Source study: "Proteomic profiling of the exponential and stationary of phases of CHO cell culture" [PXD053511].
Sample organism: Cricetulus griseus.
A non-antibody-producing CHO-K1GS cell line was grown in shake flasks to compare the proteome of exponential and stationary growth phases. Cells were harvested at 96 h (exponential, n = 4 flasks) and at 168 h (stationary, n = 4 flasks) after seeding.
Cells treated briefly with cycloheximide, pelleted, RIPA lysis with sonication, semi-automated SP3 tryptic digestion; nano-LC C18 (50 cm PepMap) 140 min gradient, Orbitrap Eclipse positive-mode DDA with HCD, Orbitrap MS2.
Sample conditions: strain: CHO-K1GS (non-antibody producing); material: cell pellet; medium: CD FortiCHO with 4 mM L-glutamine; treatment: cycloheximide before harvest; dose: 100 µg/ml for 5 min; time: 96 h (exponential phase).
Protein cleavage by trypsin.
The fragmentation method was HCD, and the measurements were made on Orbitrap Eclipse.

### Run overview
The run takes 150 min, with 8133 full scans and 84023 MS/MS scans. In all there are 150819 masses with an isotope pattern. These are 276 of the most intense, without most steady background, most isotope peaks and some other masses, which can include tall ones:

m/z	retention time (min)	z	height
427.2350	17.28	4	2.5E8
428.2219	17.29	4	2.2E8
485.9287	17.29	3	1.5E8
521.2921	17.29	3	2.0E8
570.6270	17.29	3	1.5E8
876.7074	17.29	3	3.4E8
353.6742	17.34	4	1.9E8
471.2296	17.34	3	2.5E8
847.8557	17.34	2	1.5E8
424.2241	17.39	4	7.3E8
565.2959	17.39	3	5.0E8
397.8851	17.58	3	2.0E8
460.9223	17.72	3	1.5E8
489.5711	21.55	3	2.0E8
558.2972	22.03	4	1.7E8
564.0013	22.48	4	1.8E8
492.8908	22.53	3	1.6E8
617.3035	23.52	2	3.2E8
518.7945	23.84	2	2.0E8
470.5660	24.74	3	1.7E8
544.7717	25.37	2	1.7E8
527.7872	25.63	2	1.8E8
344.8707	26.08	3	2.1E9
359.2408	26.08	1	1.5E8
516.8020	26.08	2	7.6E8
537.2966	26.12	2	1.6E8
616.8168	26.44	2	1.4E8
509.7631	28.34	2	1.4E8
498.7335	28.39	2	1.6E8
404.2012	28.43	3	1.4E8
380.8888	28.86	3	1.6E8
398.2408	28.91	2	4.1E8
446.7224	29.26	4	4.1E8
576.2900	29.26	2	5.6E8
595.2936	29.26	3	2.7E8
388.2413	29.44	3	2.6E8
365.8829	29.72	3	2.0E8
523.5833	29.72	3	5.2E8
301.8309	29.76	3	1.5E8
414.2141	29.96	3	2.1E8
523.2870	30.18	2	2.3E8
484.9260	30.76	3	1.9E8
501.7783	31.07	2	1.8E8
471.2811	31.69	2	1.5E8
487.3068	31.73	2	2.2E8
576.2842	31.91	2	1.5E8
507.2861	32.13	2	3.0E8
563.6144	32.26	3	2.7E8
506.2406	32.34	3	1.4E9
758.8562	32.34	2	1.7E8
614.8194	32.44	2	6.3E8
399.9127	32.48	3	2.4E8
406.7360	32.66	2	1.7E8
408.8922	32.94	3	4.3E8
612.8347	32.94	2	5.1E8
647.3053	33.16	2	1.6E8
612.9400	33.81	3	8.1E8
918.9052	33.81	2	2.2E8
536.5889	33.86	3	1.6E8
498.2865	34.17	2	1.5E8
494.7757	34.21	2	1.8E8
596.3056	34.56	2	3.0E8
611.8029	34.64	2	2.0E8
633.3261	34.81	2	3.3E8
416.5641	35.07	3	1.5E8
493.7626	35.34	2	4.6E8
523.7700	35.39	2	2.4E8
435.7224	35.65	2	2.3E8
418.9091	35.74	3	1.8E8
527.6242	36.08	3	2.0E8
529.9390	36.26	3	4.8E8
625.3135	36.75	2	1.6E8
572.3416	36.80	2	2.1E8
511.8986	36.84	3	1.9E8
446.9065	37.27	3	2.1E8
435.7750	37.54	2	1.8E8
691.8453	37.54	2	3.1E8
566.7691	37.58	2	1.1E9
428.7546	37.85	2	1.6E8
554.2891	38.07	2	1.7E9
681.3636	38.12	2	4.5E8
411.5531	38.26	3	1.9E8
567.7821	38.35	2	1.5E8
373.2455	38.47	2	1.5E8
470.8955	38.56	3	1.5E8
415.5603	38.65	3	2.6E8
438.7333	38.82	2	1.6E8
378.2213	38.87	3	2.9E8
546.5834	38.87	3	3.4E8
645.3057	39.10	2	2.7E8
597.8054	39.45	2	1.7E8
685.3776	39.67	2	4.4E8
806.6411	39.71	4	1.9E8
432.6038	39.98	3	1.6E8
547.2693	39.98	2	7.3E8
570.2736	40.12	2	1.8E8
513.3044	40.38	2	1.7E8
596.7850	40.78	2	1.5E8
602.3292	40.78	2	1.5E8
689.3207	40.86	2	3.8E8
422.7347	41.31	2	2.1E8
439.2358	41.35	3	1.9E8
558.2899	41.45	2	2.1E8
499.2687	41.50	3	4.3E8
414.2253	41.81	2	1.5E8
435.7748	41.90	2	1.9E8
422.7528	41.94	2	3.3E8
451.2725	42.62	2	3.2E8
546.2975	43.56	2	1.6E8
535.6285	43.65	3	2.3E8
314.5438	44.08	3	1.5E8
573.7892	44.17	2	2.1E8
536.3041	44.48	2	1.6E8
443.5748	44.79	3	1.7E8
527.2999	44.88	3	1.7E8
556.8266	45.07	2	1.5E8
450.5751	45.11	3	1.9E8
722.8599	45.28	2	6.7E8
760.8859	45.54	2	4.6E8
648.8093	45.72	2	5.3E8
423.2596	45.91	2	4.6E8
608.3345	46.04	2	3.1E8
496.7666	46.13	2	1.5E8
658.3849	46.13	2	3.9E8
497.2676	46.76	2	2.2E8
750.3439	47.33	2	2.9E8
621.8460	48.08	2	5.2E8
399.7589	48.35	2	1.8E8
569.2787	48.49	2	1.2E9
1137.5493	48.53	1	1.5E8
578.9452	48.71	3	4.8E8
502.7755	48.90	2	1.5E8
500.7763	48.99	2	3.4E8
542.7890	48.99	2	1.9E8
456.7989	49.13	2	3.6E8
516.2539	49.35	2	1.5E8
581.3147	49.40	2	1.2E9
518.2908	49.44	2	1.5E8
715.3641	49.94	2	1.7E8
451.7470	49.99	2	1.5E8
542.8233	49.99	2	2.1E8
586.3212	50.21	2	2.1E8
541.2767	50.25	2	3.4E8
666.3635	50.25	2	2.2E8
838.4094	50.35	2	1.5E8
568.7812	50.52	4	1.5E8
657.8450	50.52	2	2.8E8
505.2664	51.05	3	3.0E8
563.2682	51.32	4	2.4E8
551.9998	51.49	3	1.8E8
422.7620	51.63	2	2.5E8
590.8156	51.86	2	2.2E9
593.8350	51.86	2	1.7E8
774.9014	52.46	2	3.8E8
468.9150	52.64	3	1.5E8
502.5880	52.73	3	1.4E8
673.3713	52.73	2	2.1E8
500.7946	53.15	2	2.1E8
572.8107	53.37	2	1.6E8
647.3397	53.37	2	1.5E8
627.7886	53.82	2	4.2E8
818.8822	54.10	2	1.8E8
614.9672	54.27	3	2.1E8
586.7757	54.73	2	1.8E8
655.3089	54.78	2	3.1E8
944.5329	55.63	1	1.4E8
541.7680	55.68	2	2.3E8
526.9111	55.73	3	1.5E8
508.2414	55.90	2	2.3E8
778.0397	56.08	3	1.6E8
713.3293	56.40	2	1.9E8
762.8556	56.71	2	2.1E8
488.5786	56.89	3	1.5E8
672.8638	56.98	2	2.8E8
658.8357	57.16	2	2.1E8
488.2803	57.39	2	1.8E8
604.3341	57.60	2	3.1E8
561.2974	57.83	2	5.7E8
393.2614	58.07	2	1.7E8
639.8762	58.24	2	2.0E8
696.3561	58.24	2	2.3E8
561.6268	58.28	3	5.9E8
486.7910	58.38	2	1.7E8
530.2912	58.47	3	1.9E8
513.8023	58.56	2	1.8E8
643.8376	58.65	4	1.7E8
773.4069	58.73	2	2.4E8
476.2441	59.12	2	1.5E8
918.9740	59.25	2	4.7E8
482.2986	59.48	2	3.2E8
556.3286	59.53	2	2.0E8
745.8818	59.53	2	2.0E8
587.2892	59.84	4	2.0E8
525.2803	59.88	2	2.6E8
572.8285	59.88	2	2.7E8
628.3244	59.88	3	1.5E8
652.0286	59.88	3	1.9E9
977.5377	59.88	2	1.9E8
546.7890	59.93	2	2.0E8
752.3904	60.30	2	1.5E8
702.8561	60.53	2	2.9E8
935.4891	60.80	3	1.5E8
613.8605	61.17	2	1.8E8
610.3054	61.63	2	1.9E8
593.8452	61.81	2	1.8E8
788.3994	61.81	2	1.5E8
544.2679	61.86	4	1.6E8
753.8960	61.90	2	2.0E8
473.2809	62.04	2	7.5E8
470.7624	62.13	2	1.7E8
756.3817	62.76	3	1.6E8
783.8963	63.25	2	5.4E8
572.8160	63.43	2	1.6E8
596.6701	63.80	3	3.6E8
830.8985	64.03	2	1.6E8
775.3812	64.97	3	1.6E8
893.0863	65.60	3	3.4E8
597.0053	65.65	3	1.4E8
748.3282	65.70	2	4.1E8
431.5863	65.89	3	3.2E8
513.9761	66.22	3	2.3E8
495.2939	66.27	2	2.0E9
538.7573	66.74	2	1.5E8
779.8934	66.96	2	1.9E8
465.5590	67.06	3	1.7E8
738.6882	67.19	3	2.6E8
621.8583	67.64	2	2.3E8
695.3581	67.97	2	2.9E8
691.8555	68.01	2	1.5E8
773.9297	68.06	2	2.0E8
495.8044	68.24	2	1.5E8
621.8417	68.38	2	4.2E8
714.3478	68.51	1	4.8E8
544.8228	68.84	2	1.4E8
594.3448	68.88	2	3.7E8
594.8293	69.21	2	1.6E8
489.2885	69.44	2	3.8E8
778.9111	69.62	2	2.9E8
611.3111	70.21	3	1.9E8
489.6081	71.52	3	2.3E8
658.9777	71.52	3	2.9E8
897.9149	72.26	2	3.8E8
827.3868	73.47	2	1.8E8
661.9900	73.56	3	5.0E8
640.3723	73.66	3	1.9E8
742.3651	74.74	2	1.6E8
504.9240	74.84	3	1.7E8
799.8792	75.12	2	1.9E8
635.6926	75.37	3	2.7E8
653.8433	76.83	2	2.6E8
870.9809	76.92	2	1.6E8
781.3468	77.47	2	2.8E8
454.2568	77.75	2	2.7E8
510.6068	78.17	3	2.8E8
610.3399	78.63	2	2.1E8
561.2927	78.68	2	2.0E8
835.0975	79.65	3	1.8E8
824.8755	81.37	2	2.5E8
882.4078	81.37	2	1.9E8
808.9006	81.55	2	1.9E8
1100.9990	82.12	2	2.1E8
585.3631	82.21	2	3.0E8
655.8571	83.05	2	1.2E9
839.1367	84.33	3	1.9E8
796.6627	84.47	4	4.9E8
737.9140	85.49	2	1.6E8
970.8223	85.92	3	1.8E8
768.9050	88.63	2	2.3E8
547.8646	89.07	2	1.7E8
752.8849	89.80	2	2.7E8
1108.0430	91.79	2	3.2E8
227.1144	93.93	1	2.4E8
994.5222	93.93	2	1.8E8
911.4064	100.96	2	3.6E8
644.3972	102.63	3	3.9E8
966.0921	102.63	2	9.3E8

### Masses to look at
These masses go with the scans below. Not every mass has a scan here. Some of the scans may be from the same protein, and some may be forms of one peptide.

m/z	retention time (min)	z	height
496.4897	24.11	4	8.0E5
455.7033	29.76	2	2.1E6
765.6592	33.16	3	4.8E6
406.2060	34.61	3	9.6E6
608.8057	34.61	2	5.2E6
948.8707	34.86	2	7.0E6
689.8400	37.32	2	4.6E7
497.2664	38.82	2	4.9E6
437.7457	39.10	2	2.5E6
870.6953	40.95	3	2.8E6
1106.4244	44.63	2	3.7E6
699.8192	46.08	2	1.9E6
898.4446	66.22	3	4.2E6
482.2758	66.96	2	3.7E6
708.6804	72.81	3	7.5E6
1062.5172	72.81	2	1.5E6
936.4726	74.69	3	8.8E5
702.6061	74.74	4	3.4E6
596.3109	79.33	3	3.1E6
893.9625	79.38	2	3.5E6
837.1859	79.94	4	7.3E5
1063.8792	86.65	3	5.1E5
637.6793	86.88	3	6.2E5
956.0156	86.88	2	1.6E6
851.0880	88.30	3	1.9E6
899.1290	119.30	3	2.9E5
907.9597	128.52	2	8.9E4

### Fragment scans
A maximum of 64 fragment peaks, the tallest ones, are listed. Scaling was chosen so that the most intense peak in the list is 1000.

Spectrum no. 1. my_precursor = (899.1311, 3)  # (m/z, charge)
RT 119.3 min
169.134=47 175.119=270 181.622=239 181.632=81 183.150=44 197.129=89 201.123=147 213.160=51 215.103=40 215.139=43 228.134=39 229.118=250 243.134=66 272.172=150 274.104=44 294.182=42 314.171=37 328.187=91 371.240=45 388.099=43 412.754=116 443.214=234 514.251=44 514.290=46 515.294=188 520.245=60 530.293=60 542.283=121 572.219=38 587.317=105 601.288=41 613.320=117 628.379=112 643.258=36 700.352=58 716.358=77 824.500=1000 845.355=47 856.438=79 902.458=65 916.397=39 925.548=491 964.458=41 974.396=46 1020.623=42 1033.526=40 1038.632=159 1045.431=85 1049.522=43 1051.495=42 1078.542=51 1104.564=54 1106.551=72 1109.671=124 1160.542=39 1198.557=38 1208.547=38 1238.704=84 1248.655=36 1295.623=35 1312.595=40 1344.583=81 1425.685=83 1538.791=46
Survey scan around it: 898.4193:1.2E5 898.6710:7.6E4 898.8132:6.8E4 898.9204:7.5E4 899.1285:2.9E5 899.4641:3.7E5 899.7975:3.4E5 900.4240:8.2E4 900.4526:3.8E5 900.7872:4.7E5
Assignment: DLVDVASGVDEDELEALTPVLGSVPR
Match probability: 99%
Could also be: n/a
Marked peaks: 169.134 (int PV-CO); 175.119 (y1); 197.129 (int PV); 201.123 (a2); 213.160 (int LV); 215.103 (int VD); 215.139 (int LT); 229.118 (b2); 243.134 (int EL); 272.172 (y2); 314.171 (int VDV); 328.187 (b3); 371.240 (y3); 412.754 (y8++); 443.214 (b4); 514.290 (a5); 515.294 (y5); 542.283 (b5); 613.320 (b6); 628.379 (y6); 700.352 (b7); 824.500 (y8); 856.438 (b9); 925.548 (y9); 1020.623 (y10-H2O); 1033.526 (y20-NH3++); 1038.632 (y10); 1109.671 (y11); 1238.704 (y12); 1344.583 (b13)

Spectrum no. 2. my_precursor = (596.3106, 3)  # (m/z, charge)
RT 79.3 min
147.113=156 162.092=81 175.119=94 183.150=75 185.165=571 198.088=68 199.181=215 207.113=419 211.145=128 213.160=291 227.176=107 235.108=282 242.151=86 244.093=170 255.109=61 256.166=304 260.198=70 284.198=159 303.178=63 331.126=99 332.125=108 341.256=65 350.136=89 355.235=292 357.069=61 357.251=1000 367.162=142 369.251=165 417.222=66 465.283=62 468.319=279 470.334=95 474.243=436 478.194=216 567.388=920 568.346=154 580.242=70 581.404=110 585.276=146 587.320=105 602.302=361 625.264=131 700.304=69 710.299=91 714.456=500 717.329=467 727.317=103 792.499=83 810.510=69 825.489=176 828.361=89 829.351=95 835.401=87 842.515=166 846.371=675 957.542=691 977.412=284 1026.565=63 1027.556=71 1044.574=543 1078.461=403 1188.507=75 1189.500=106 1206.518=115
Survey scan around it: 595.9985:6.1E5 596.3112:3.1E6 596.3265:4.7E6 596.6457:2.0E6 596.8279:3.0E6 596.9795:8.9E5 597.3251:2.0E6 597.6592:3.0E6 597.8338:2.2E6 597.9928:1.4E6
Assignment: VIAALLQTMEDQGNQR
Match probability: 99%
Could also be: n/a
Marked peaks: 175.119 (y1); 185.165 (a2); 213.160 (b2); 256.166 (int IAA); 284.198 (b3); 303.178 (y2); 355.235 (b4); 369.251 (int IAAL); 417.222 (y3); 468.319 (b5); 474.243 (y4); 581.404 (b6); 585.276 (y5-NH3); 602.302 (y5); 700.304 (y6-NH3); 717.329 (y6); 792.499 (b8-H2O); 810.510 (b8); 828.361 (y7-H2O); 829.351 (y7-NH3); 846.371 (y7); 977.412 (y8); 1078.461 (y9); 1188.507 (y10-H2O); 1189.500 (y10-NH3); 1206.518 (y10)
Likely co-fragmented peptide: FSDQFPLPLK, 2+, precursor 596.33. Ions: 147.113 (y1); 235.108 (b2); 260.198 (y2); 350.136 (b3); 357.251 (y3); 470.334 (y4); 478.194 (b4); 567.388 (y5); 625.264 (b5); 714.456 (y6); 835.401 (b7); 842.515 (y7); 957.542 (y8); 1044.574 (y9)

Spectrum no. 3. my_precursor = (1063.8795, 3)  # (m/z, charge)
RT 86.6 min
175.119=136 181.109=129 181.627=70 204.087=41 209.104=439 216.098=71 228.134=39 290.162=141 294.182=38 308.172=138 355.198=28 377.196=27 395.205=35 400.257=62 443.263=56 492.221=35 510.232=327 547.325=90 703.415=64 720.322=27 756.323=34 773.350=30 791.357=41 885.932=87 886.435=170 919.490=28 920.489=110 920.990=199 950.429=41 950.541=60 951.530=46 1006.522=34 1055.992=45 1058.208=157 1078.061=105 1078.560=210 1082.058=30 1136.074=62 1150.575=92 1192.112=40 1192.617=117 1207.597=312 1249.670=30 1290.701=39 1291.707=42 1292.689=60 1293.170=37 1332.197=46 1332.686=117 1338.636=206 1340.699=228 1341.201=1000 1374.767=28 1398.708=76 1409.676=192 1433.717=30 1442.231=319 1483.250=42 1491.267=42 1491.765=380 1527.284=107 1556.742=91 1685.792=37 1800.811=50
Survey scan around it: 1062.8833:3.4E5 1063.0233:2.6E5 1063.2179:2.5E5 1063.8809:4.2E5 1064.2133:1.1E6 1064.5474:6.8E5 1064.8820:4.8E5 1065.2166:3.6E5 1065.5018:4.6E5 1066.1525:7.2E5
Assignment: HAVSDPSILDSLDLNENEREVLINNINR
Match probability: 90%
Could also be: n/a
Marked peaks: 175.119 (y1); 181.109 (a2); 209.104 (b2); 290.162 (b3-H2O); 308.172 (b3); 377.196 (b4-H2O); 395.205 (b4); 492.221 (b5-H2O); 510.232 (b5); 920.489 (b9); 1058.208 (prec-NH3+++); 1078.061 (y18++); 1078.560 (y18++ M+1); 1192.112 (y20++); 1332.197 (y23-NH3++); 1340.699 (y23++); 1442.231 (b26-H2O++); 1491.267 (y26++)

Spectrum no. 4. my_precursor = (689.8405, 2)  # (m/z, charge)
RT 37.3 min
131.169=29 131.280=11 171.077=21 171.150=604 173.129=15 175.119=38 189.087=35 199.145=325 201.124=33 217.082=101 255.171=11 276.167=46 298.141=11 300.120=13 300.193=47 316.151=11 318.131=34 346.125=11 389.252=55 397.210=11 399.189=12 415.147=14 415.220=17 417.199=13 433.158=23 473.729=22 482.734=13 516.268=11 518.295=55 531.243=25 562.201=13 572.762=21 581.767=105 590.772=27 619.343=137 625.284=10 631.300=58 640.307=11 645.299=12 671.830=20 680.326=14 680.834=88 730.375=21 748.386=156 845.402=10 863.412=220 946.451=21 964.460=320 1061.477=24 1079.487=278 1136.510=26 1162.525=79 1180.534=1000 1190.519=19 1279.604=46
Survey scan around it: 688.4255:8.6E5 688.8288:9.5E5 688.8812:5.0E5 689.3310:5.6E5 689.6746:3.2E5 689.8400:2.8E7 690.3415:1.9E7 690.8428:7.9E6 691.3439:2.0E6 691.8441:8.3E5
Assignment: VVTDTDETELTR
Match probability: 99%
Could also be: n/a
Marked peaks: 171.150 (a2); 173.129 (int VT-CO); 175.119 (y1); 189.087 (int TD-CO); 199.145 (b2); 201.124 (int VT); 217.082 (int TD); 276.167 (y2); 298.141 (int VTD-H2O); 300.120 (int TDT-H2O); 300.193 (b3); 316.151 (int VTD); 318.131 (int TDT); 346.125 (int TDE); 389.252 (y3); 397.210 (b4-H2O); 415.220 (b4); 417.199 (int VTDT); 433.158 (int TDTD); 473.729 (y8-H2O++); 482.734 (y8++); 516.268 (b5); 518.295 (y4); 531.243 (y9-H2O++); 581.767 (y10-H2O++); 590.772 (y10++); 619.343 (y5); 631.300 (b6); 640.307 (y11++); 680.834 (prec-H2O++); 730.375 (y6-H2O); 748.386 (y6); 845.402 (y7-H2O); 863.412 (y7); 946.451 (y8-H2O); 964.460 (y8); 1061.477 (y9-H2O); 1079.487 (y9); 1162.525 (y10-H2O); 1180.534 (y10); 1279.604 (y11)

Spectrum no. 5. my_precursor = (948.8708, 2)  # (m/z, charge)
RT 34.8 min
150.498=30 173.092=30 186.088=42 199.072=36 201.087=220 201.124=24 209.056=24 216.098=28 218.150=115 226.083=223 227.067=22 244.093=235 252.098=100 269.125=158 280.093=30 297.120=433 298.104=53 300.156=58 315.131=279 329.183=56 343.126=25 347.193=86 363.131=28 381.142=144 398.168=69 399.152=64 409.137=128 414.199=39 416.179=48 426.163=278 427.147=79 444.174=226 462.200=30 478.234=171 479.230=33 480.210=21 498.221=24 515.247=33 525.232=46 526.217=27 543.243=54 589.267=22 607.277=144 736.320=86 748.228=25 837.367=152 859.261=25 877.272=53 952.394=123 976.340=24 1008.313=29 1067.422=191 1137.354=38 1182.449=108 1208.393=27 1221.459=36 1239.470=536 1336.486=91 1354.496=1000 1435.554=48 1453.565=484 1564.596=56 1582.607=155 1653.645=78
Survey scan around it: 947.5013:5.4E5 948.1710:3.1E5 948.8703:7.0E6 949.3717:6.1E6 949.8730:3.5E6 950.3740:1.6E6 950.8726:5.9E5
Assignment: ENAEVDGDDDTEEMEAK
Match probability: 99%
Could also be: n/a
Marked peaks: 173.092 (int AE-CO); 186.088 (int NA); 201.087 (int AE); 201.124 (y2-NH3); 216.098 (a2); 218.150 (y2); 226.083 (b2-H2O); 227.067 (b2-NH3); 244.093 (b2); 297.120 (b3-H2O); 298.104 (b3-NH3); 300.156 (int AEV); 315.131 (b3); 329.183 (y3-H2O); 347.193 (y3); 414.199 (int NAEV); 416.179 (a4); 426.163 (b4-H2O); 427.147 (b4-NH3); 444.174 (b4); 478.234 (y4); 515.247 (a5); 525.232 (b5-H2O); 526.217 (b5-NH3); 543.243 (b5); 589.267 (y5-H2O); 607.277 (y5); 736.320 (y6); 837.367 (y7); 952.394 (y8); 1067.422 (y9); 1182.449 (y10); 1221.459 (y11-H2O); 1239.470 (y11); 1336.486 (y12-H2O); 1354.496 (y12); 1435.554 (y13-H2O); 1453.565 (y13); 1564.596 (y14-H2O); 1582.607 (y14); 1653.645 (y15)

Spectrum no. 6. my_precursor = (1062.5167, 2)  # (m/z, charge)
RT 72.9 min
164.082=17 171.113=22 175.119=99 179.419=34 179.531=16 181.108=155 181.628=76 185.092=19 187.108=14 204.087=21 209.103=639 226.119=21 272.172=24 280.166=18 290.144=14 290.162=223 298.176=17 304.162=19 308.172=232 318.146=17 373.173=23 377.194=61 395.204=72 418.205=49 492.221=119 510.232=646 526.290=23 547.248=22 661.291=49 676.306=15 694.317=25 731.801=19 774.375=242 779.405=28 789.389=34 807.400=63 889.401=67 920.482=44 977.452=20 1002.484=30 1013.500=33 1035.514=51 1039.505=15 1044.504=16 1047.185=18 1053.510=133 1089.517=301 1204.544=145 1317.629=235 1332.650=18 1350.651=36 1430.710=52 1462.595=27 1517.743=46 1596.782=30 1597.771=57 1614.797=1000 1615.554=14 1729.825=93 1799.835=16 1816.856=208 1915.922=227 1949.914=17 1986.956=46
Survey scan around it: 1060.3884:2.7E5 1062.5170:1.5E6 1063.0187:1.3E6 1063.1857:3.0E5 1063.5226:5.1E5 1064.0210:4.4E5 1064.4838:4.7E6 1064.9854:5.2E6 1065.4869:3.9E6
Against scan 3, the neutral mass is about 1065.60 Da lighter. Shared peaks include scan 3's b2, b3, b4, b5, b9 and y1.
Assignment: HAVSDPSILDSLDLNENER
Match probability: 99%
Could also be: n/a
Marked peaks: 171.113 (int AV); 175.119 (y1); 181.108 (a2); 185.092 (int PS); 187.108 (int VS); 209.103 (b2); 280.166 (int PSI-H2O); 290.162 (b3-H2O); 298.176 (int PSI); 304.162 (y2); 308.172 (b3); 373.173 (int AVSD); 377.194 (b4-H2O); 395.204 (b4); 418.205 (y3); 492.221 (b5-H2O); 510.232 (b5); 526.290 (int PSILD); 547.248 (y4); 661.291 (y5); 676.306 (b7-H2O); 694.317 (b7); 774.375 (y6); 779.405 (a8); 789.389 (b15++); 807.400 (b8); 889.401 (y7); 920.482 (b9); 1002.484 (y8); 1035.514 (b10); 1053.510 (prec-H2O++); 1089.517 (y9); 1204.544 (y10); 1317.629 (y11); 1332.650 (b13-H2O); 1350.651 (b13); 1430.710 (y12); 1517.743 (y13); 1596.782 (y14-H2O); 1597.771 (y14-NH3); 1614.797 (y14); 1729.825 (y15); 1799.835 (y16-NH3); 1816.856 (y16); 1915.922 (y17); 1949.914 (b18); 1986.956 (y18)

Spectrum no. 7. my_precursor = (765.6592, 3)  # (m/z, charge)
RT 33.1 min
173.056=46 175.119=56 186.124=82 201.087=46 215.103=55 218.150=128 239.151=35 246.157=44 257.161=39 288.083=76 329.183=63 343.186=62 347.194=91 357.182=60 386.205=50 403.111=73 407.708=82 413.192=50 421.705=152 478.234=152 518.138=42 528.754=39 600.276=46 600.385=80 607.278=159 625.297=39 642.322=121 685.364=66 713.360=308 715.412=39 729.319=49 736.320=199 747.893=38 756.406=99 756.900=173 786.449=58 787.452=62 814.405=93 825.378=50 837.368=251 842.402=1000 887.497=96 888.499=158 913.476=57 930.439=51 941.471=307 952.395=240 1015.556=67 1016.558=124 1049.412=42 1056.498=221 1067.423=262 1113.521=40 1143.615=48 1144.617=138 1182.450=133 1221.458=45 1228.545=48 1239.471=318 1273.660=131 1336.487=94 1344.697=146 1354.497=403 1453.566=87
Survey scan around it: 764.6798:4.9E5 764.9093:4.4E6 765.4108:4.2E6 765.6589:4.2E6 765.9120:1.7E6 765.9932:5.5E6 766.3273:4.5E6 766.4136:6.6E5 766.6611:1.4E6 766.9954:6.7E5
Against scan 5, the neutral mass is about 398.23 Da heavier. Shared peaks include that scan's y6, y7, y8, y9, y10, y11, y12 and y13. Shifted by that mass: scan 5's b2 to 642.322 (b5 here), b3 to 713.360 (b6 here), b4 to 842.402 (b7 here), b5 to 941.471 (b8 here).
Assignment: LERENAEVDGDDDTEEMEAK
Match probability: 99%
Could also be: n/a
Marked peaks: 173.056 (int DG); 201.087 (int AE); 215.103 (int VD); 218.150 (y2); 288.083 (int DGD); 329.183 (y3-H2O); 347.194 (y3); 357.182 (b6++); 403.111 (int DGDD); 413.192 (b7-NH3++); 421.705 (b7++); 478.234 (y4); 528.754 (b9++); 607.278 (y5); 625.297 (b5-NH3); 642.322 (b5); 685.364 (a6); 713.360 (b6); 736.320 (y6); 825.378 (b7-NH3); 837.368 (y7); 842.402 (b7); 913.476 (a8); 941.471 (b8); 952.395 (y8); 1049.412 (y9-H2O); 1056.498 (b9); 1067.423 (y9); 1113.521 (b10); 1182.450 (y10); 1221.458 (y11-H2O); 1228.545 (b11); 1239.471 (y11); 1336.487 (y12-H2O); 1354.497 (y12); 1453.566 (y13)
Likely co-fragmented peptide: GKAEQQTADQLLAR, 2+, precursor 764.91. Ions: 175.119 (y1); 186.124 (b2); 246.157 (y2); 257.161 (b3); 386.205 (b4); 600.385 (y5); 715.412 (y6); 786.449 (y7); 814.405 (b8); 887.497 (y8); 1015.556 (y9); 1143.615 (y10)

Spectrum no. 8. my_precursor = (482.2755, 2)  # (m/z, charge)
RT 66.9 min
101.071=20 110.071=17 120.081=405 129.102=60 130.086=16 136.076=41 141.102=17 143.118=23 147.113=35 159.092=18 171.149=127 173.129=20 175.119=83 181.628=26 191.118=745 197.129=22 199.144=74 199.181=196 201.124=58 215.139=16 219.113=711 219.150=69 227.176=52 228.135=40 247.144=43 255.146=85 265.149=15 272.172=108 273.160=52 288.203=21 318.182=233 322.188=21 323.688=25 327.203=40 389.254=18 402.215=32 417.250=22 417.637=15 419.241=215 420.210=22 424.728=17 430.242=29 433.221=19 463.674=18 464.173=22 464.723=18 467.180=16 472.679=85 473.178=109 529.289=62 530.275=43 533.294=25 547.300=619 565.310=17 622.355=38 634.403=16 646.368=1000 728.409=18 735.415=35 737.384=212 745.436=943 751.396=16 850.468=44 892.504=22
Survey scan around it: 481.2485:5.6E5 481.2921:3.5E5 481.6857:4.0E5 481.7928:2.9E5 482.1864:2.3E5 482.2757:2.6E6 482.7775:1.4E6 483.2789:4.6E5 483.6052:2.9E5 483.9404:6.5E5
Assignment: AFVVQFPR
Match probability: 99%
Could also be: n/a
Marked peaks: 101.071 (imm Q); 120.081 (imm F); 171.149 (int VV-CO); 175.119 (y1); 191.118 (a2); 199.144 (int VV); 219.113 (b2); 219.150 (int FV-CO); 228.135 (int VQ); 247.144 (int FV); 255.146 (y2-NH3); 272.172 (y2); 318.182 (b3); 323.688 (y5++); 327.203 (int VVQ); 389.254 (a4); 402.215 (y3-NH3); 417.250 (b4); 419.241 (y3); 529.289 (y4-H2O); 530.275 (y4-NH3); 547.300 (y4); 646.368 (y5); 728.409 (y6-NH3); 745.436 (y6); 892.504 (y7)

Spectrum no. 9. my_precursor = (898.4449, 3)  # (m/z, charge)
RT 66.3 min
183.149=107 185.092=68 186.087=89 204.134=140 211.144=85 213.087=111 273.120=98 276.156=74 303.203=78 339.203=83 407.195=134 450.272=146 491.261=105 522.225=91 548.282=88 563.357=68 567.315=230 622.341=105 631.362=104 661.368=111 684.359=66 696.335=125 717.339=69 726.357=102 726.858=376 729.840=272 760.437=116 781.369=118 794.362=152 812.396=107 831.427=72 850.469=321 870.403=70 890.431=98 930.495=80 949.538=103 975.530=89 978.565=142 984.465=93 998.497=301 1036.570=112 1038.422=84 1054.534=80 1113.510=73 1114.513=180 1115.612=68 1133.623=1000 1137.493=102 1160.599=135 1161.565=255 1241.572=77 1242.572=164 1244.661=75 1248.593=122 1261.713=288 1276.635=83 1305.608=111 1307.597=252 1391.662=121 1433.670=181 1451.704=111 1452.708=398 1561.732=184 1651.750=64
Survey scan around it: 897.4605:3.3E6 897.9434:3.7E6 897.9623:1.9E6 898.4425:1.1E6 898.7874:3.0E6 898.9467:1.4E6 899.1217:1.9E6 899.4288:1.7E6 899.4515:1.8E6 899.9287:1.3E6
Assignment: no peptide assigned
Seems to contain ions of: KYGGPPPDSVYSGQQPSVGTEIFVGK, 3+, precursor 898.79. Ions: 204.134 (y2); 303.203 (y3); 450.272 (y4); 563.357 (y5); 812.396 (b8); 850.469 (y8); 949.538 (y9); 998.497 (b10); 1036.570 (y10); 1133.623 (y11); 1161.565 (b11); 1248.593 (b12); 1305.608 (b13); 1433.670 (b14); 1561.732 (b15)

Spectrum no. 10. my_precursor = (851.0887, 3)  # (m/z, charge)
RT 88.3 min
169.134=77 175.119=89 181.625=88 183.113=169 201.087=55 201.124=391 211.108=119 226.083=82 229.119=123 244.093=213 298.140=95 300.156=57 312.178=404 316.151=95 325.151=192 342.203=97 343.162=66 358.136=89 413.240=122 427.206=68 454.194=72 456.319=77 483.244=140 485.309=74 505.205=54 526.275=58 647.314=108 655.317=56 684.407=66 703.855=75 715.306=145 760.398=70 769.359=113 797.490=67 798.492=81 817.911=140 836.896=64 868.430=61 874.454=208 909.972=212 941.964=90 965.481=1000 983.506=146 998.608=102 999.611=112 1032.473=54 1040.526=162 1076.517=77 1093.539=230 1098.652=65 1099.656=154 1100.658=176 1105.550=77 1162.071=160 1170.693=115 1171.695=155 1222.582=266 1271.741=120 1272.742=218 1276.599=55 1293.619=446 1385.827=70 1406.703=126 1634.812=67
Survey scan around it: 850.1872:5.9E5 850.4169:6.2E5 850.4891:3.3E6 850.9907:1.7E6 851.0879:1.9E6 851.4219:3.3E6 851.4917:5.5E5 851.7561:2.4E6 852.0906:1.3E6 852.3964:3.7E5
Assignment: EVNENFAIDLIAEQPVNEVDHR
Match probability: 99%
Could also be: n/a
Marked peaks: 175.119 (y1); 201.087 (int AE); 201.124 (a2); 211.108 (b2-H2O); 226.083 (int NE-H2O); 229.119 (b2); 244.093 (int NE); 300.156 (int AID); 312.178 (y2); 325.151 (b3-H2O); 342.203 (int IDL); 343.162 (b3); 358.136 (int NEN); 413.240 (int AIDL); 427.206 (y3); 454.194 (b4-H2O); 483.244 (y8++); 505.205 (int NENF); 526.275 (y4); 647.314 (y11++); 655.317 (y5); 703.855 (y12++); 715.306 (b6-H2O); 760.398 (y13++); 769.359 (y6); 817.911 (y14++); 868.430 (y7); 874.454 (y15++); 909.972 (y16++); 965.481 (y8); 983.506 (y17++); 1032.473 (b9); 1040.526 (y18++); 1076.517 (y9-NH3); 1093.539 (y9); 1162.071 (y20++); 1222.582 (y10); 1276.599 (y11-NH3); 1293.619 (y11); 1406.703 (y12); 1634.812 (y14)
Likely co-fragmented peptide: ESVLTATSILNNPIVK, 2+, precursor 849.99. Ions: 316.151 (b3); 456.319 (y4); 684.407 (y6); 797.490 (y7); 1098.652 (y10)

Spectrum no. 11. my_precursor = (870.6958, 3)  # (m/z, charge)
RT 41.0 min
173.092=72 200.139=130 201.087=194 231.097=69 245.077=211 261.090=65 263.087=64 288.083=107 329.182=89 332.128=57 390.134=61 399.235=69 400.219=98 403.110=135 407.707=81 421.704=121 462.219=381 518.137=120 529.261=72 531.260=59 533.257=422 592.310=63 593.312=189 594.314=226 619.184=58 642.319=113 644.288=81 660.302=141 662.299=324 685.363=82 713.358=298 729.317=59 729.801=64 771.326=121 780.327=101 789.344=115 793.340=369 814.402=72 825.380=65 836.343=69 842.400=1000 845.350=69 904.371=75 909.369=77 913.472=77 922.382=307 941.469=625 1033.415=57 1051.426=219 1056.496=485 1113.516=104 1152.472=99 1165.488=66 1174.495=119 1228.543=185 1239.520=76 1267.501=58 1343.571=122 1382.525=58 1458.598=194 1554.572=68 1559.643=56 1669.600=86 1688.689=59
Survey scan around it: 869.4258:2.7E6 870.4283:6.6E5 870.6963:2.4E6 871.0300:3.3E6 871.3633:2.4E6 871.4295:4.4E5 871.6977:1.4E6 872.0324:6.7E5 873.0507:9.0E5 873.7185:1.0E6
Compared with scan 7, this peptide measures about 315.11 Da heavier. Shared peaks include that scan's b5, b6, b7, b7++, b8, b9, b10 and b11. Shifted by that mass: scan 7's y2 to 533.257 (y5 here), y3 to 662.299 (y6 here), y4 to 793.340 (y7 here), y5 to 922.382 (y8 here), y6 to 1051.426 (y9 here).
Assignment: LERENAEVDGDDDTEEMEAKAED
Match probability: 99%
Could also be: n/a
Marked peaks: 173.092 (int AE-CO); 200.139 (int AK); 201.087 (int AE); 231.097 (int TE); 245.077 (y2-H2O); 261.090 (int EM); 263.087 (y2); 288.083 (int DGD); 329.182 (int EAK); 332.128 (int MEA); 390.134 (int EEM); 399.235 (b3); 400.219 (int EAKA); 403.110 (int DGDD); 421.704 (b7++); 462.219 (y4); 533.257 (y5); 642.319 (b5); 644.288 (y6-H2O); 662.299 (y6); 685.363 (a6); 713.358 (b6); 729.801 (b13++); 771.326 (b14-H2O++); 780.327 (b14++); 793.340 (y7); 814.402 (a7); 825.380 (b7-NH3); 842.400 (b7); 904.371 (y8-H2O); 909.369 (b16++); 913.472 (a8); 922.382 (y8); 941.469 (b8); 1033.415 (y9-H2O); 1051.426 (y9); 1056.496 (b9); 1113.516 (b10); 1152.472 (y10); 1165.488 (b21-H2O++); 1174.495 (b21++); 1228.543 (b11); 1267.501 (y11); 1343.571 (b12); 1382.525 (y12); 1458.598 (b13); 1554.572 (y14); 1559.643 (b14); 1669.600 (y15); 1688.689 (b15)

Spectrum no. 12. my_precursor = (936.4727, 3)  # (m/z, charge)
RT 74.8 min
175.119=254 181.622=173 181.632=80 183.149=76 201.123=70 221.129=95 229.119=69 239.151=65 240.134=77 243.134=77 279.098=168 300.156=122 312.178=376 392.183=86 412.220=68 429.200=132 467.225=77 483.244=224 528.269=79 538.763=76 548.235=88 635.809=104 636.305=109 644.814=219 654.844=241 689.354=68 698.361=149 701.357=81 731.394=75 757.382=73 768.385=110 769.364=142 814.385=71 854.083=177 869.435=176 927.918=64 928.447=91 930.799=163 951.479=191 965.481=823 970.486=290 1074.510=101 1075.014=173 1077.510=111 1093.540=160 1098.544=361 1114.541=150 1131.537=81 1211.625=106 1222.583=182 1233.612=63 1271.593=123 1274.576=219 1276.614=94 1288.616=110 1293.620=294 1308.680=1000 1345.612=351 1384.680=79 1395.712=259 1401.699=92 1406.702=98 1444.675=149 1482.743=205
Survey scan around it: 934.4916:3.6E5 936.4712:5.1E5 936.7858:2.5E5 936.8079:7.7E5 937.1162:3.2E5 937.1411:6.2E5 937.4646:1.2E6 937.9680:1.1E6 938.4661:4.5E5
Compared with scan 10, this peptide measures about 256.15 Da heavier. The peaks in common include scan 10's y2, y6, y8, y8++, y9, y10, y11 and y12. Moved by the same mass: scan 10's b9 to 1288.616 (b11 here).
Assignment: QKEVNENFAIDLIAEQPVNEVDHR
Match probability: 99%
Could also be: n/a
Marked peaks: 175.119 (y1); 201.123 (int EV-CO); 229.119 (int EV); 239.151 (b2-H2O); 240.134 (b2-NH3); 300.156 (int AID); 312.178 (y2); 483.244 (y8++); 538.763 (y9-NH3++); 635.809 (b11-H2O++); 636.305 (b11-NH3++); 644.814 (b11++); 701.357 (b12++); 769.364 (y6); 930.799 (prec-NH3+++); 965.481 (y8); 970.486 (b17++); 1093.540 (y9); 1222.583 (y10); 1271.593 (b11-NH3); 1288.616 (b11); 1293.620 (y11); 1384.680 (b12-NH3); 1401.699 (b12); 1406.702 (y12)
Likely co-fragmented peptide: YDLSSPIQTTSTLYER, 2+, precursor 937.47. Ions: 279.098 (b2); 392.183 (b3); 467.225 (y3); 768.385 (y6); 869.435 (y7); 1098.544 (y9); 1211.625 (y10); 1308.680 (y11); 1395.712 (y12); 1482.743 (y13)

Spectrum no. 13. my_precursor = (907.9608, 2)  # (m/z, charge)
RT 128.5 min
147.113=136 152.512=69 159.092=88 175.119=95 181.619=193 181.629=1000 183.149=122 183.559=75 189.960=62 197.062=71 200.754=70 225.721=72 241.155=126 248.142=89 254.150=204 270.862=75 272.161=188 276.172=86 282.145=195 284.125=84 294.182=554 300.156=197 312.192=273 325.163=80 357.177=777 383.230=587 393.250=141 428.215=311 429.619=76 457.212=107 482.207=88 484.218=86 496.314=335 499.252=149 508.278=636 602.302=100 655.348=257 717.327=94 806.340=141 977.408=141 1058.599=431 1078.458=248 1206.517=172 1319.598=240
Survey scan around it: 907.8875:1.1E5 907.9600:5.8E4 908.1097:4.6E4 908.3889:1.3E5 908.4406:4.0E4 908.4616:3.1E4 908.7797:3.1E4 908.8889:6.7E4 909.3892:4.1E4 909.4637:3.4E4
Against scan 2, this peptide measures about 28.00 Da heavier. The peaks in common include scan 2's y1, y5, y6, y8, y9 and y10. Moved by the same mass: that scan's b2 to 241.155, b3 to 312.192, b4 to 383.230, b5 to 496.314.
Assignment: [Formyl]-VIAALLQTMEDQGNQR
Match probability: 85%
Could also be: none of these (confidence 15%)
Marked peaks: 175.119 (y1); 241.155 (b2); 294.182 (b3-H2O); 312.192 (b3); 383.230 (b4); 457.212 (y4-NH3); 496.314 (b5); 602.302 (y5); 717.327 (y6); 977.408 (y8); 1078.458 (y9); 1206.517 (y10); 1319.598 (y11)

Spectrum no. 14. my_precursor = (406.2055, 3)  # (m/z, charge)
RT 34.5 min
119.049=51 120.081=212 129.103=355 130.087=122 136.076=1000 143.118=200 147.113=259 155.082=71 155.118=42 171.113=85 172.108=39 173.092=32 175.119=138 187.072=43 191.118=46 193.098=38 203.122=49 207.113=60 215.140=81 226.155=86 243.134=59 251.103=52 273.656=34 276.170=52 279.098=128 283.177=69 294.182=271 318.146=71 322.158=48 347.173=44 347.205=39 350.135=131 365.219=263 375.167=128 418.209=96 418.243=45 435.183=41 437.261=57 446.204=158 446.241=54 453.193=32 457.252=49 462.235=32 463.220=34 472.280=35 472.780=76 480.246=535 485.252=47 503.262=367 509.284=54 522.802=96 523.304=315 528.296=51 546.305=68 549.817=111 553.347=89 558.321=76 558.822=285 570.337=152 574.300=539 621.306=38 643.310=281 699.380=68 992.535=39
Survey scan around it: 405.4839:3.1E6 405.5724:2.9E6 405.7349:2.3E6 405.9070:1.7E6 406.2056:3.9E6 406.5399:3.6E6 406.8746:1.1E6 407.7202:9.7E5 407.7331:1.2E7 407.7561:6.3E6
Assignment: KPGYGAYDAFK
Match probability: 99%
Could also be: n/a
Marked peaks: 120.081 (imm F); 129.103 (y1-H2O); 130.087 (y1-NH3); 136.076 (imm Y); 147.113 (y1); 155.082 (int PG); 187.072 (int DA); 226.155 (b2); 251.103 (int YD-CO); 276.170 (y2-H2O); 279.098 (int YD); 283.177 (b3); 294.182 (y2); 318.146 (int PGY); 322.158 (y5++); 350.135 (int AYD); 365.219 (y3); 375.167 (int PGYG); 418.243 (a4); 446.204 (int PGYGA); 446.241 (b4); 462.235 (y4-H2O); 463.220 (y4-NH3); 480.246 (y4); 485.252 (b5-H2O); 503.262 (b5); 546.305 (a6); 574.300 (b6); 643.310 (y5)

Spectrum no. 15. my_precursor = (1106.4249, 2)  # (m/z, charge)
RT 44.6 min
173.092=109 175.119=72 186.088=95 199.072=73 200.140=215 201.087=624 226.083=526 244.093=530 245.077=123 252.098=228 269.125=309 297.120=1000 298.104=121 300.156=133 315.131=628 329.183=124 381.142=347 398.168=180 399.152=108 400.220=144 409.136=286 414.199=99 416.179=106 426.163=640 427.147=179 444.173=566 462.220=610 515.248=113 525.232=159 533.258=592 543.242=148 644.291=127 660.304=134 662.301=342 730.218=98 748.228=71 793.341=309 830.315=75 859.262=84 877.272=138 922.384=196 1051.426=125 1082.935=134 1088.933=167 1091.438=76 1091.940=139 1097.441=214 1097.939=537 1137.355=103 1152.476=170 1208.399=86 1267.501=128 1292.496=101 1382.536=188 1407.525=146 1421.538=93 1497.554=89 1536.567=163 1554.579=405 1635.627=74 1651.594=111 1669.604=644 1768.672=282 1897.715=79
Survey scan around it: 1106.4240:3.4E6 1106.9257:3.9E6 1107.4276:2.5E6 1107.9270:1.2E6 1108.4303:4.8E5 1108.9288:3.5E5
Compared with scan 5, this peptide measures about 315.11 Da heavier. The peaks in common include that scan's b2, b3, b4 and b5. Moved by the same mass: scan 5's y2 to 533.258 (y5 here), y3 to 662.301 (y6 here), y4 to 793.341 (y7 here), y5 to 922.384 (y8 here), y6 to 1051.426 (y9 here).
Assignment: ENAEVDGDDDTEEMEAKAED
Match probability: 99%
Could also be: n/a
Marked peaks: 173.092 (int AE-CO); 186.088 (int NA); 200.140 (int AK); 201.087 (int AE); 226.083 (b2-H2O); 244.093 (b2); 245.077 (y2-H2O); 297.120 (b3-H2O); 298.104 (b3-NH3); 300.156 (int AEV); 315.131 (b3); 329.183 (int EAK); 400.220 (int EAKA); 414.199 (int NAEV); 416.179 (a4); 426.163 (b4-H2O); 427.147 (b4-NH3); 444.173 (b4); 462.220 (y4); 515.248 (y5-H2O); 525.232 (b5-H2O); 533.258 (y5); 543.242 (b5); 644.291 (y6-H2O); 662.301 (y6); 793.341 (y7); 830.315 (b8); 922.384 (y8); 1051.426 (y9); 1152.476 (y10); 1267.501 (y11); 1382.536 (y12); 1497.554 (y13); 1536.567 (y14-H2O); 1554.579 (y14); 1651.594 (y15-H2O); 1669.604 (y15); 1768.672 (y16); 1897.715 (y17)

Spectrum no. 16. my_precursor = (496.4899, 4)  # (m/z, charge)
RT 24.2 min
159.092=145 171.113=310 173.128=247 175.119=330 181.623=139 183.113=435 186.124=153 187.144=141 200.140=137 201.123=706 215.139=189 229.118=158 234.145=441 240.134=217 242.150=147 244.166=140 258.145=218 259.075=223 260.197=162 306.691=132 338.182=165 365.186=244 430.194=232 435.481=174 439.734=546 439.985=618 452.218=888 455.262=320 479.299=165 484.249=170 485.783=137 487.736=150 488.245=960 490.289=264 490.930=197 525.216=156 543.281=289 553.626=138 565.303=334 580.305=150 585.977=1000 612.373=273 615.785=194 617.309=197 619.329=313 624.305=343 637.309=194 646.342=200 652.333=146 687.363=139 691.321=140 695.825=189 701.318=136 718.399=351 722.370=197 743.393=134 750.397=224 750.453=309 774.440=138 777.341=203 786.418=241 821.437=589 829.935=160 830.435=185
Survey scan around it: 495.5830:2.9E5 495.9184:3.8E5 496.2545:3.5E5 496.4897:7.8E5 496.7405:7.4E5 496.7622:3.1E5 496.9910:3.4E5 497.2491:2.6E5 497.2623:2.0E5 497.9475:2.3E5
Assignment: GKEDISQNKDDTSLSMSK
Match probability: 99%
Could also be: n/a
Marked peaks: 186.124 (b2); 234.145 (y2); 365.186 (y3); 430.194 (b4); 452.218 (y4); 543.281 (b5); 565.303 (y5); 615.785 (b11++); 652.333 (y6)

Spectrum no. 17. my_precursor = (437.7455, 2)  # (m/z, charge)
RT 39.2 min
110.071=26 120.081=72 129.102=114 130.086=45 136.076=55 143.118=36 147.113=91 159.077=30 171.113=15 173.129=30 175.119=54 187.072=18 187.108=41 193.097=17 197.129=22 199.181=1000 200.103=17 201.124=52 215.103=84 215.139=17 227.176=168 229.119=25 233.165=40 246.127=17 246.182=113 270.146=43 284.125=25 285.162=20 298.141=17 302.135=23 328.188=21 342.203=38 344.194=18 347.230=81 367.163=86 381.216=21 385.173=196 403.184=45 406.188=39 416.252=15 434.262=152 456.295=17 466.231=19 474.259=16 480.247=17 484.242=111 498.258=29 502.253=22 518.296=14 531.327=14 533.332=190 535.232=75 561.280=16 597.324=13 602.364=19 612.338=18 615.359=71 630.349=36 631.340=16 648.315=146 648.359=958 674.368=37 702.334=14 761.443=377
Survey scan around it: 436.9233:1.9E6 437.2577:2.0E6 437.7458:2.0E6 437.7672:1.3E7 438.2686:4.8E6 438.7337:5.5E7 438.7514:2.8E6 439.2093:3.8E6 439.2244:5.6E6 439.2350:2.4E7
Assignment: LILEC[Carbamidomethyl]AR
Match probability: 40%
Could also be: LLLEC[Carbamidomethyl]AR (confidence 40%); ILIEC[Carbamidomethyl]AR (confidence 5%)
Marked peaks, taking the likeliest candidate: 175.119 (y1); 199.181 (a2); 227.176 (b2); 406.188 (y3); 535.232 (y4); 648.315 (y5)
Likely co-fragmented peptide: IIDVSTVK, 2+, precursor 437.77. Ions: 147.113 (y1); 246.182 (y2); 342.203 (b3); 347.230 (y3); 434.262 (y4); 533.332 (y5); 648.359 (y6); 761.443 (y7)

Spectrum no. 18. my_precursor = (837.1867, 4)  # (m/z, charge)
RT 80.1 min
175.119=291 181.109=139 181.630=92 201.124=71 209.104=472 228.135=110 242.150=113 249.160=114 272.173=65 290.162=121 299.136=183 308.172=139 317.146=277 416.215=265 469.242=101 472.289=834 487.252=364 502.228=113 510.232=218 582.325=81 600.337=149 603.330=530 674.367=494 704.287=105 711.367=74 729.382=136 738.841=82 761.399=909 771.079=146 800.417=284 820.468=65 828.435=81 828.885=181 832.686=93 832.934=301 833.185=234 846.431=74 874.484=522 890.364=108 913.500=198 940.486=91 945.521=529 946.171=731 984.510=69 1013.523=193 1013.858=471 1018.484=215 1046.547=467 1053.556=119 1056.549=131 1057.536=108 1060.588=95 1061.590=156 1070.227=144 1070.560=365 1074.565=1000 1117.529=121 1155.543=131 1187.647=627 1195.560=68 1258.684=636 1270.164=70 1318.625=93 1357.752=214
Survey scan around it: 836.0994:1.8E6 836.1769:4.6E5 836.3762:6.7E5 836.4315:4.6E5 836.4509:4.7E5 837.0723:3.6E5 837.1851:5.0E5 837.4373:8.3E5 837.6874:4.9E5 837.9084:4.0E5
Relative to scan 3, the neutral mass is about 156.10 Da heavier. Recurring here: that scan's b2, b3, b5 and y1. Moved by the same mass, divided by the ion's charge: that scan's y20++ to 1270.164 (y21++ here).
Assignment: HAVSDPSILDSLDLNENEREVLINNINRR
Match probability: 90%
Could also be: n/a
Marked peaks: 175.119 (y1); 181.109 (a2); 209.104 (b2); 290.162 (b3-H2O); 308.172 (b3); 510.232 (b5); 771.079 (y19+++); 832.686 (prec-H2O++++); 832.934 (prec-NH3++++); 833.185 (prec-NH3++++ M+1); 946.171 (y24+++); 984.510 (y25+++); 1013.523 (y26+++); 1013.858 (y26+++ M+1); 1046.547 (y27+++); 1070.227 (y28+++); 1070.560 (y28+++ M+1); 1270.164 (y21++)
Likely co-fragmented peptide: STQVAIEALSAMPTVR, 2+, precursor 837.45. Ions: 317.146 (b3); 416.215 (b4); 472.289 (y4); 487.252 (b5); 600.337 (b6); 603.330 (y5); 674.367 (y6); 729.382 (b7); 761.399 (y7); 800.417 (b8); 874.484 (y8); 913.500 (b9); 945.521 (y9); 1074.565 (y10); 1187.647 (y11); 1258.684 (y12); 1357.752 (y13)

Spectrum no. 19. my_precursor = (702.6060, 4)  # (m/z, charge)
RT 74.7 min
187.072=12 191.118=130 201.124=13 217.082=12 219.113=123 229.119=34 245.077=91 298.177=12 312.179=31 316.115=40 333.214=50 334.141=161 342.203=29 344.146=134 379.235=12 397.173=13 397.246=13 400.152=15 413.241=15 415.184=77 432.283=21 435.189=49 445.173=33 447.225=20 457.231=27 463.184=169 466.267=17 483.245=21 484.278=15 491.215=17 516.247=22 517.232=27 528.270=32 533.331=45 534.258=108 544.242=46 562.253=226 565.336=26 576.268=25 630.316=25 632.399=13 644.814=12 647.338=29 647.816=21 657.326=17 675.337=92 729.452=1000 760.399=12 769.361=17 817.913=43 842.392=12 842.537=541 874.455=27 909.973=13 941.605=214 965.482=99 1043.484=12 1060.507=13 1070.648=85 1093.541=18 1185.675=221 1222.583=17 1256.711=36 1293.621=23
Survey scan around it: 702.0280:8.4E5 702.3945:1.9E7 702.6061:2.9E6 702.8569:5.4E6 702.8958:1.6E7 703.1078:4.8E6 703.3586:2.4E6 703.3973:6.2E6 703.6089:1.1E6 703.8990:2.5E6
The same neutral mass as scan 12, at another charge and at about the same time. The peaks in common include scan 12's b11++, y2, y6, y8, y8++, y9, y10 and y11.
Assignment: QKEVNENFAIDLIAEQPVNEVDHR
Match probability: 90%
Could also be: n/a
Marked peaks: 219.113 (y5+++); 312.179 (y2); 483.245 (y8++); 644.814 (b11++); 760.399 (y13++); 769.361 (y6); 817.913 (y14++); 874.455 (y15++); 909.973 (y16++); 965.482 (y8); 1043.484 (b9-NH3); 1060.507 (b9); 1093.541 (y9); 1222.583 (y10); 1293.621 (y11)
Likely co-fragmented peptide: FADEVIPVTVSVK, 2+, precursor 702.39. Ions: 333.214 (y3); 334.141 (b3); 432.283 (y4); 463.184 (b4); 533.331 (y5); 562.253 (b5); 632.399 (y6); 675.337 (b6); 729.452 (y7); 842.537 (y8); 941.605 (y9); 1070.648 (y10); 1185.675 (y11); 1256.711 (y12)

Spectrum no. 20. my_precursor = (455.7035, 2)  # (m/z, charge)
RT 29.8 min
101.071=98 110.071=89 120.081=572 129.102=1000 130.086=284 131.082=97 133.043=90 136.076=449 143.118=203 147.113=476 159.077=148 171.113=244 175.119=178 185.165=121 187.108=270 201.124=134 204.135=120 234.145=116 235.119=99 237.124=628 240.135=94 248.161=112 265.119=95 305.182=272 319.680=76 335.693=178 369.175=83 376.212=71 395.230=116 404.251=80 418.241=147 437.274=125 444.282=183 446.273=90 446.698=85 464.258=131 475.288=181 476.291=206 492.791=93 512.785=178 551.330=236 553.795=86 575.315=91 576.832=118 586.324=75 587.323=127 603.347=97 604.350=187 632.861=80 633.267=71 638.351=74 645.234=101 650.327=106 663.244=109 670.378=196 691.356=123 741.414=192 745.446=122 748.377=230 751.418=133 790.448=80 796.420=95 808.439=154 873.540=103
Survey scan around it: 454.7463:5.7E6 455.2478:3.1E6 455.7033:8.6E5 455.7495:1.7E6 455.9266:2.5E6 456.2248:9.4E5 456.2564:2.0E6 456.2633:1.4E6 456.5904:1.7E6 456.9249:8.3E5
Assignment: C[Pyro-carbamidomethyl]EDKFTK
Match probability: 65%
Could also be: none of these (confidence 35%)
Marked peaks: 120.081 (imm F); 129.102 (y1-H2O); 130.086 (y1-NH3); 147.113 (y1); 248.161 (y2); 319.680 (y5++); 395.230 (y3); 446.698 (prec-H2O++); 638.351 (y5); 645.234 (b5-H2O); 663.244 (b5)

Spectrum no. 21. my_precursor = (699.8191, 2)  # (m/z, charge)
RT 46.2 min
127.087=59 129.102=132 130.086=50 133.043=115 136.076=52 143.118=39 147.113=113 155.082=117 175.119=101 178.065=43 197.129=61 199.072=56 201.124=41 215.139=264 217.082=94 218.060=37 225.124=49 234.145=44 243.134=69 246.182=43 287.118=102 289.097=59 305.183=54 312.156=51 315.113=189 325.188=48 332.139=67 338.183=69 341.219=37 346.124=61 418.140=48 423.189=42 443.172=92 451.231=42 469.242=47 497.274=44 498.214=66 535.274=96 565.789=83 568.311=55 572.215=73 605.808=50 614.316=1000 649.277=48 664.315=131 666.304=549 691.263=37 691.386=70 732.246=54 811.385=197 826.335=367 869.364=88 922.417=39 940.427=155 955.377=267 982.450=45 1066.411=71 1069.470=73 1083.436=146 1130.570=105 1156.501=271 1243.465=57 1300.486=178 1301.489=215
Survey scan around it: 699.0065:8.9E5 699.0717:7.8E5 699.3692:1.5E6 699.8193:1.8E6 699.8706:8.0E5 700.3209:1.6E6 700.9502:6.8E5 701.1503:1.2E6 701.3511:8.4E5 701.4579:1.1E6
Assignment: ELSEEFETEASK
Match probability: 99%
Could also be: n/a
Marked peaks: 129.102 (y1-H2O); 130.086 (y1-NH3); 147.113 (y1); 215.139 (a2); 225.124 (b2-H2O); 234.145 (y2); 243.134 (b2); 305.183 (y3); 312.156 (b3-H2O); 346.124 (int SEE); 535.274 (y5); 664.315 (y6); 811.385 (y7); 922.417 (y8-H2O); 940.427 (y8); 1069.470 (y9); 1156.501 (y10)

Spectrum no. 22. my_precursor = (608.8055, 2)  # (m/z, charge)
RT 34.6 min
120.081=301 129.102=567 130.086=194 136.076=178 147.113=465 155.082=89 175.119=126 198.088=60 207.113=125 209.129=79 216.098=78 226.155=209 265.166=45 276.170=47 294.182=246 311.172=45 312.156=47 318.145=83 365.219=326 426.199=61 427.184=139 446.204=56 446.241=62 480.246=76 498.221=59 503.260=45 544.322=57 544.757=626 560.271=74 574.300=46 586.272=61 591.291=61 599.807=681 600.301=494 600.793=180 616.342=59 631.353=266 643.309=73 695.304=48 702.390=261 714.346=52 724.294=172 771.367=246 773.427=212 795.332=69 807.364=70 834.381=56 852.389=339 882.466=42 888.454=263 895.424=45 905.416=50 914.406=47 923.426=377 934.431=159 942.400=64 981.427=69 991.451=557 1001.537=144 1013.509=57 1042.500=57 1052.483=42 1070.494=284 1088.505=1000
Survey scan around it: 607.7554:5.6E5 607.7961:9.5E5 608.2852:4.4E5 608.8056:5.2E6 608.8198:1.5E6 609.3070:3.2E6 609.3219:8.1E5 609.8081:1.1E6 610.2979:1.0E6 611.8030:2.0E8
The same neutral mass as scan 14, at another charge and at about the same time. Recurring here: scan 14's b4, b5, b6, y1, y2, y3, y4 and y5.
Assignment: KPGYGAYDAFK
Match probability: 99%
Could also be: n/a
Marked peaks: 120.081 (imm F); 129.102 (y1-H2O); 130.086 (y1-NH3); 136.076 (imm Y); 147.113 (y1); 155.082 (int PG); 209.129 (b2-NH3); 226.155 (b2); 265.166 (b3-H2O); 276.170 (y2-H2O); 294.182 (y2); 318.145 (int PGY); 365.219 (y3); 446.204 (int PGYGA); 446.241 (b4); 480.246 (y4); 503.260 (b5); 544.757 (y10++); 574.300 (b6); 643.309 (y5); 714.346 (y6); 771.367 (y7); 834.381 (b8-H2O); 852.389 (b8); 905.416 (b9-H2O); 923.426 (b9); 934.431 (y8); 991.451 (y9); 1042.500 (a10); 1052.483 (b10-H2O); 1070.494 (b10); 1088.505 (y10)
Likely co-fragmented peptide: QSLDAASQQLR, 2+, precursor 608.82. Ions: 175.119 (y1); 216.098 (b2); 544.322 (y4); 631.353 (y5); 702.390 (y6); 773.427 (y7); 888.454 (y8); 1001.537 (y9)

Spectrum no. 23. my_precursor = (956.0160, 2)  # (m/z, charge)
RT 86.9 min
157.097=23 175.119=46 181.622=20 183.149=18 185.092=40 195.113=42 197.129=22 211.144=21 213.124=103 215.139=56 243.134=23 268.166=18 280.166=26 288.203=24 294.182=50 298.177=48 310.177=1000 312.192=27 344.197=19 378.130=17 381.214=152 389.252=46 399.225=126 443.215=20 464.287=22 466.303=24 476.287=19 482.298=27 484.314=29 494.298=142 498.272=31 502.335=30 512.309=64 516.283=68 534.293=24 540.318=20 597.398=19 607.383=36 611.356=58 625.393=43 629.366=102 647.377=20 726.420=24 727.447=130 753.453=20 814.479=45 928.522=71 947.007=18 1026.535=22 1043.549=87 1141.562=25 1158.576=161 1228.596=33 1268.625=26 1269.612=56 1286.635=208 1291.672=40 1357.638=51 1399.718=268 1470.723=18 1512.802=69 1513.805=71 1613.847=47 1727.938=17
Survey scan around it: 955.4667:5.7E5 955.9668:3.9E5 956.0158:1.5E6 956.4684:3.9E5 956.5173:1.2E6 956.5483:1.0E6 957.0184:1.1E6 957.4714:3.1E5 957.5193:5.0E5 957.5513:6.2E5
Assignment: SPLTILQDDNSPGALTLR
Match probability: 99%
Could also be: n/a
Marked peaks: 157.097 (a2); 175.119 (y1); 183.149 (int PL-CO); 185.092 (b2); 197.129 (int LT-H2O); 211.144 (int PL); 215.139 (int LT); 280.166 (b3-H2O); 288.203 (y2); 294.182 (int PLT-H2O); 298.177 (b3); 312.192 (int PLT); 381.214 (b4-H2O); 389.252 (y3); 399.225 (b4); 484.314 (a5); 494.298 (b5-H2O); 502.335 (y4); 512.309 (b5); 597.398 (a6); 607.383 (b6-H2O); 625.393 (b6); 727.447 (y7); 753.453 (b7); 814.479 (y8); 928.522 (y9); 947.007 (prec-H2O++); 1043.549 (y10); 1158.576 (y11); 1268.625 (y12-H2O); 1269.612 (y12-NH3); 1286.635 (y12); 1399.718 (y13); 1512.802 (y14); 1513.805 (y14 M+1); 1613.847 (y15)

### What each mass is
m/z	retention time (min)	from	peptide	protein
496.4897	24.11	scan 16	GKEDISQNKDDTSLSMSK	Osbpl8
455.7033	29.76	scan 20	C[Pyro-carbamidomethyl]EDKFTK (uncertain)	Eif2s1, if the peptide is right
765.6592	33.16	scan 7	LERENAEVDGDDDTEEMEAK	Eif2s1
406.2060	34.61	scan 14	KPGYGAYDAFK	Eif2s1
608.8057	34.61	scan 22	KPGYGAYDAFK	Eif2s1
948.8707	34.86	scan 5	ENAEVDGDDDTEEMEAK	Eif2s1
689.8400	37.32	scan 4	VVTDTDETELTR	Eif2s1
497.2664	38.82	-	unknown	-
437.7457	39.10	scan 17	LILEC[Carbamidomethyl]AR (I or L uncertain)	Ipo5
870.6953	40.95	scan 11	LERENAEVDGDDDTEEMEAKAED	Eif2s1
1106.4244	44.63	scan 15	ENAEVDGDDDTEEMEAKAED	Eif2s1
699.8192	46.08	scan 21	ELSEEFETEASK	Cdca3
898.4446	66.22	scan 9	unknown	-
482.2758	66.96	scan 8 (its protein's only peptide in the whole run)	AFVVQFPR	Tumor suppressor ARF isoform X2 (A0A9J7FCD2) (rests on one peptide)
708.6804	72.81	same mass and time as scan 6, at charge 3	HAVSDPSILDSLDLNENER	Eif2s1
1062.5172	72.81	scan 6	HAVSDPSILDSLDLNENER	Eif2s1
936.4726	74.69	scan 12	QKEVNENFAIDLIAEQPVNEVDHR	Ndufs6
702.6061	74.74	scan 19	QKEVNENFAIDLIAEQPVNEVDHR	Ndufs6
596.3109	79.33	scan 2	VIAALLQTMEDQGNQR	Ipo5
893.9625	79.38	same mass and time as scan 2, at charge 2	VIAALLQTMEDQGNQR	Ipo5
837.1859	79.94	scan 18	HAVSDPSILDSLDLNENEREVLINNINRR	Eif2s1
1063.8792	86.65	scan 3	HAVSDPSILDSLDLNENEREVLINNINR	Eif2s1
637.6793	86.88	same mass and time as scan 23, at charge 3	SPLTILQDDNSPGALTLR	Cdca3
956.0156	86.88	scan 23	SPLTILQDDNSPGALTLR	Cdca3
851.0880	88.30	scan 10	EVNENFAIDLIAEQPVNEVDHR	Ndufs6
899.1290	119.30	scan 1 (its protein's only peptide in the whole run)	DLVDVASGVDEDELEALTPVLGSVPR	LisH domain and HEAT repeat-containing protein KIAA1468 (G3HD51) (rests on one peptide)
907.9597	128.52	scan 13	[Formyl]-VIAALLQTMEDQGNQR	Ipo5

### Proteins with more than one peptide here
- Scans 2, 13 and 17: 2 peptides of Importin-5 (Ipo5, A0A9J7F3T2). These scans cover residues 414-429 and 701-707 of its 1069 residues.
- Scans 3, 4, 5, 6, 7, 11, 14, 15, 18 and 22: 9 peptides of Eukaryotic translation initiation factor 2 subunit 1 (Eif2s1, G3H1M4). These scans cover residues 144-183, 277-288 and 293-315 of its 315 residues. Scan 20 may belong here too.
- Scans 10, 12 and 19: 2 peptides of NADH dehydrogenase [ubiquinone] iron-sulfur protein 6, mitochondrial (Ndufs6, A0A8C2M7U3). These scans cover residues 52-75 of its 116 residues.
- Scans 21 and 23: 2 peptides of Cell division cycle associated 3 (Cdca3, G3GUP6). These scans cover residues 91-102 and 197-214 of its 270 residues.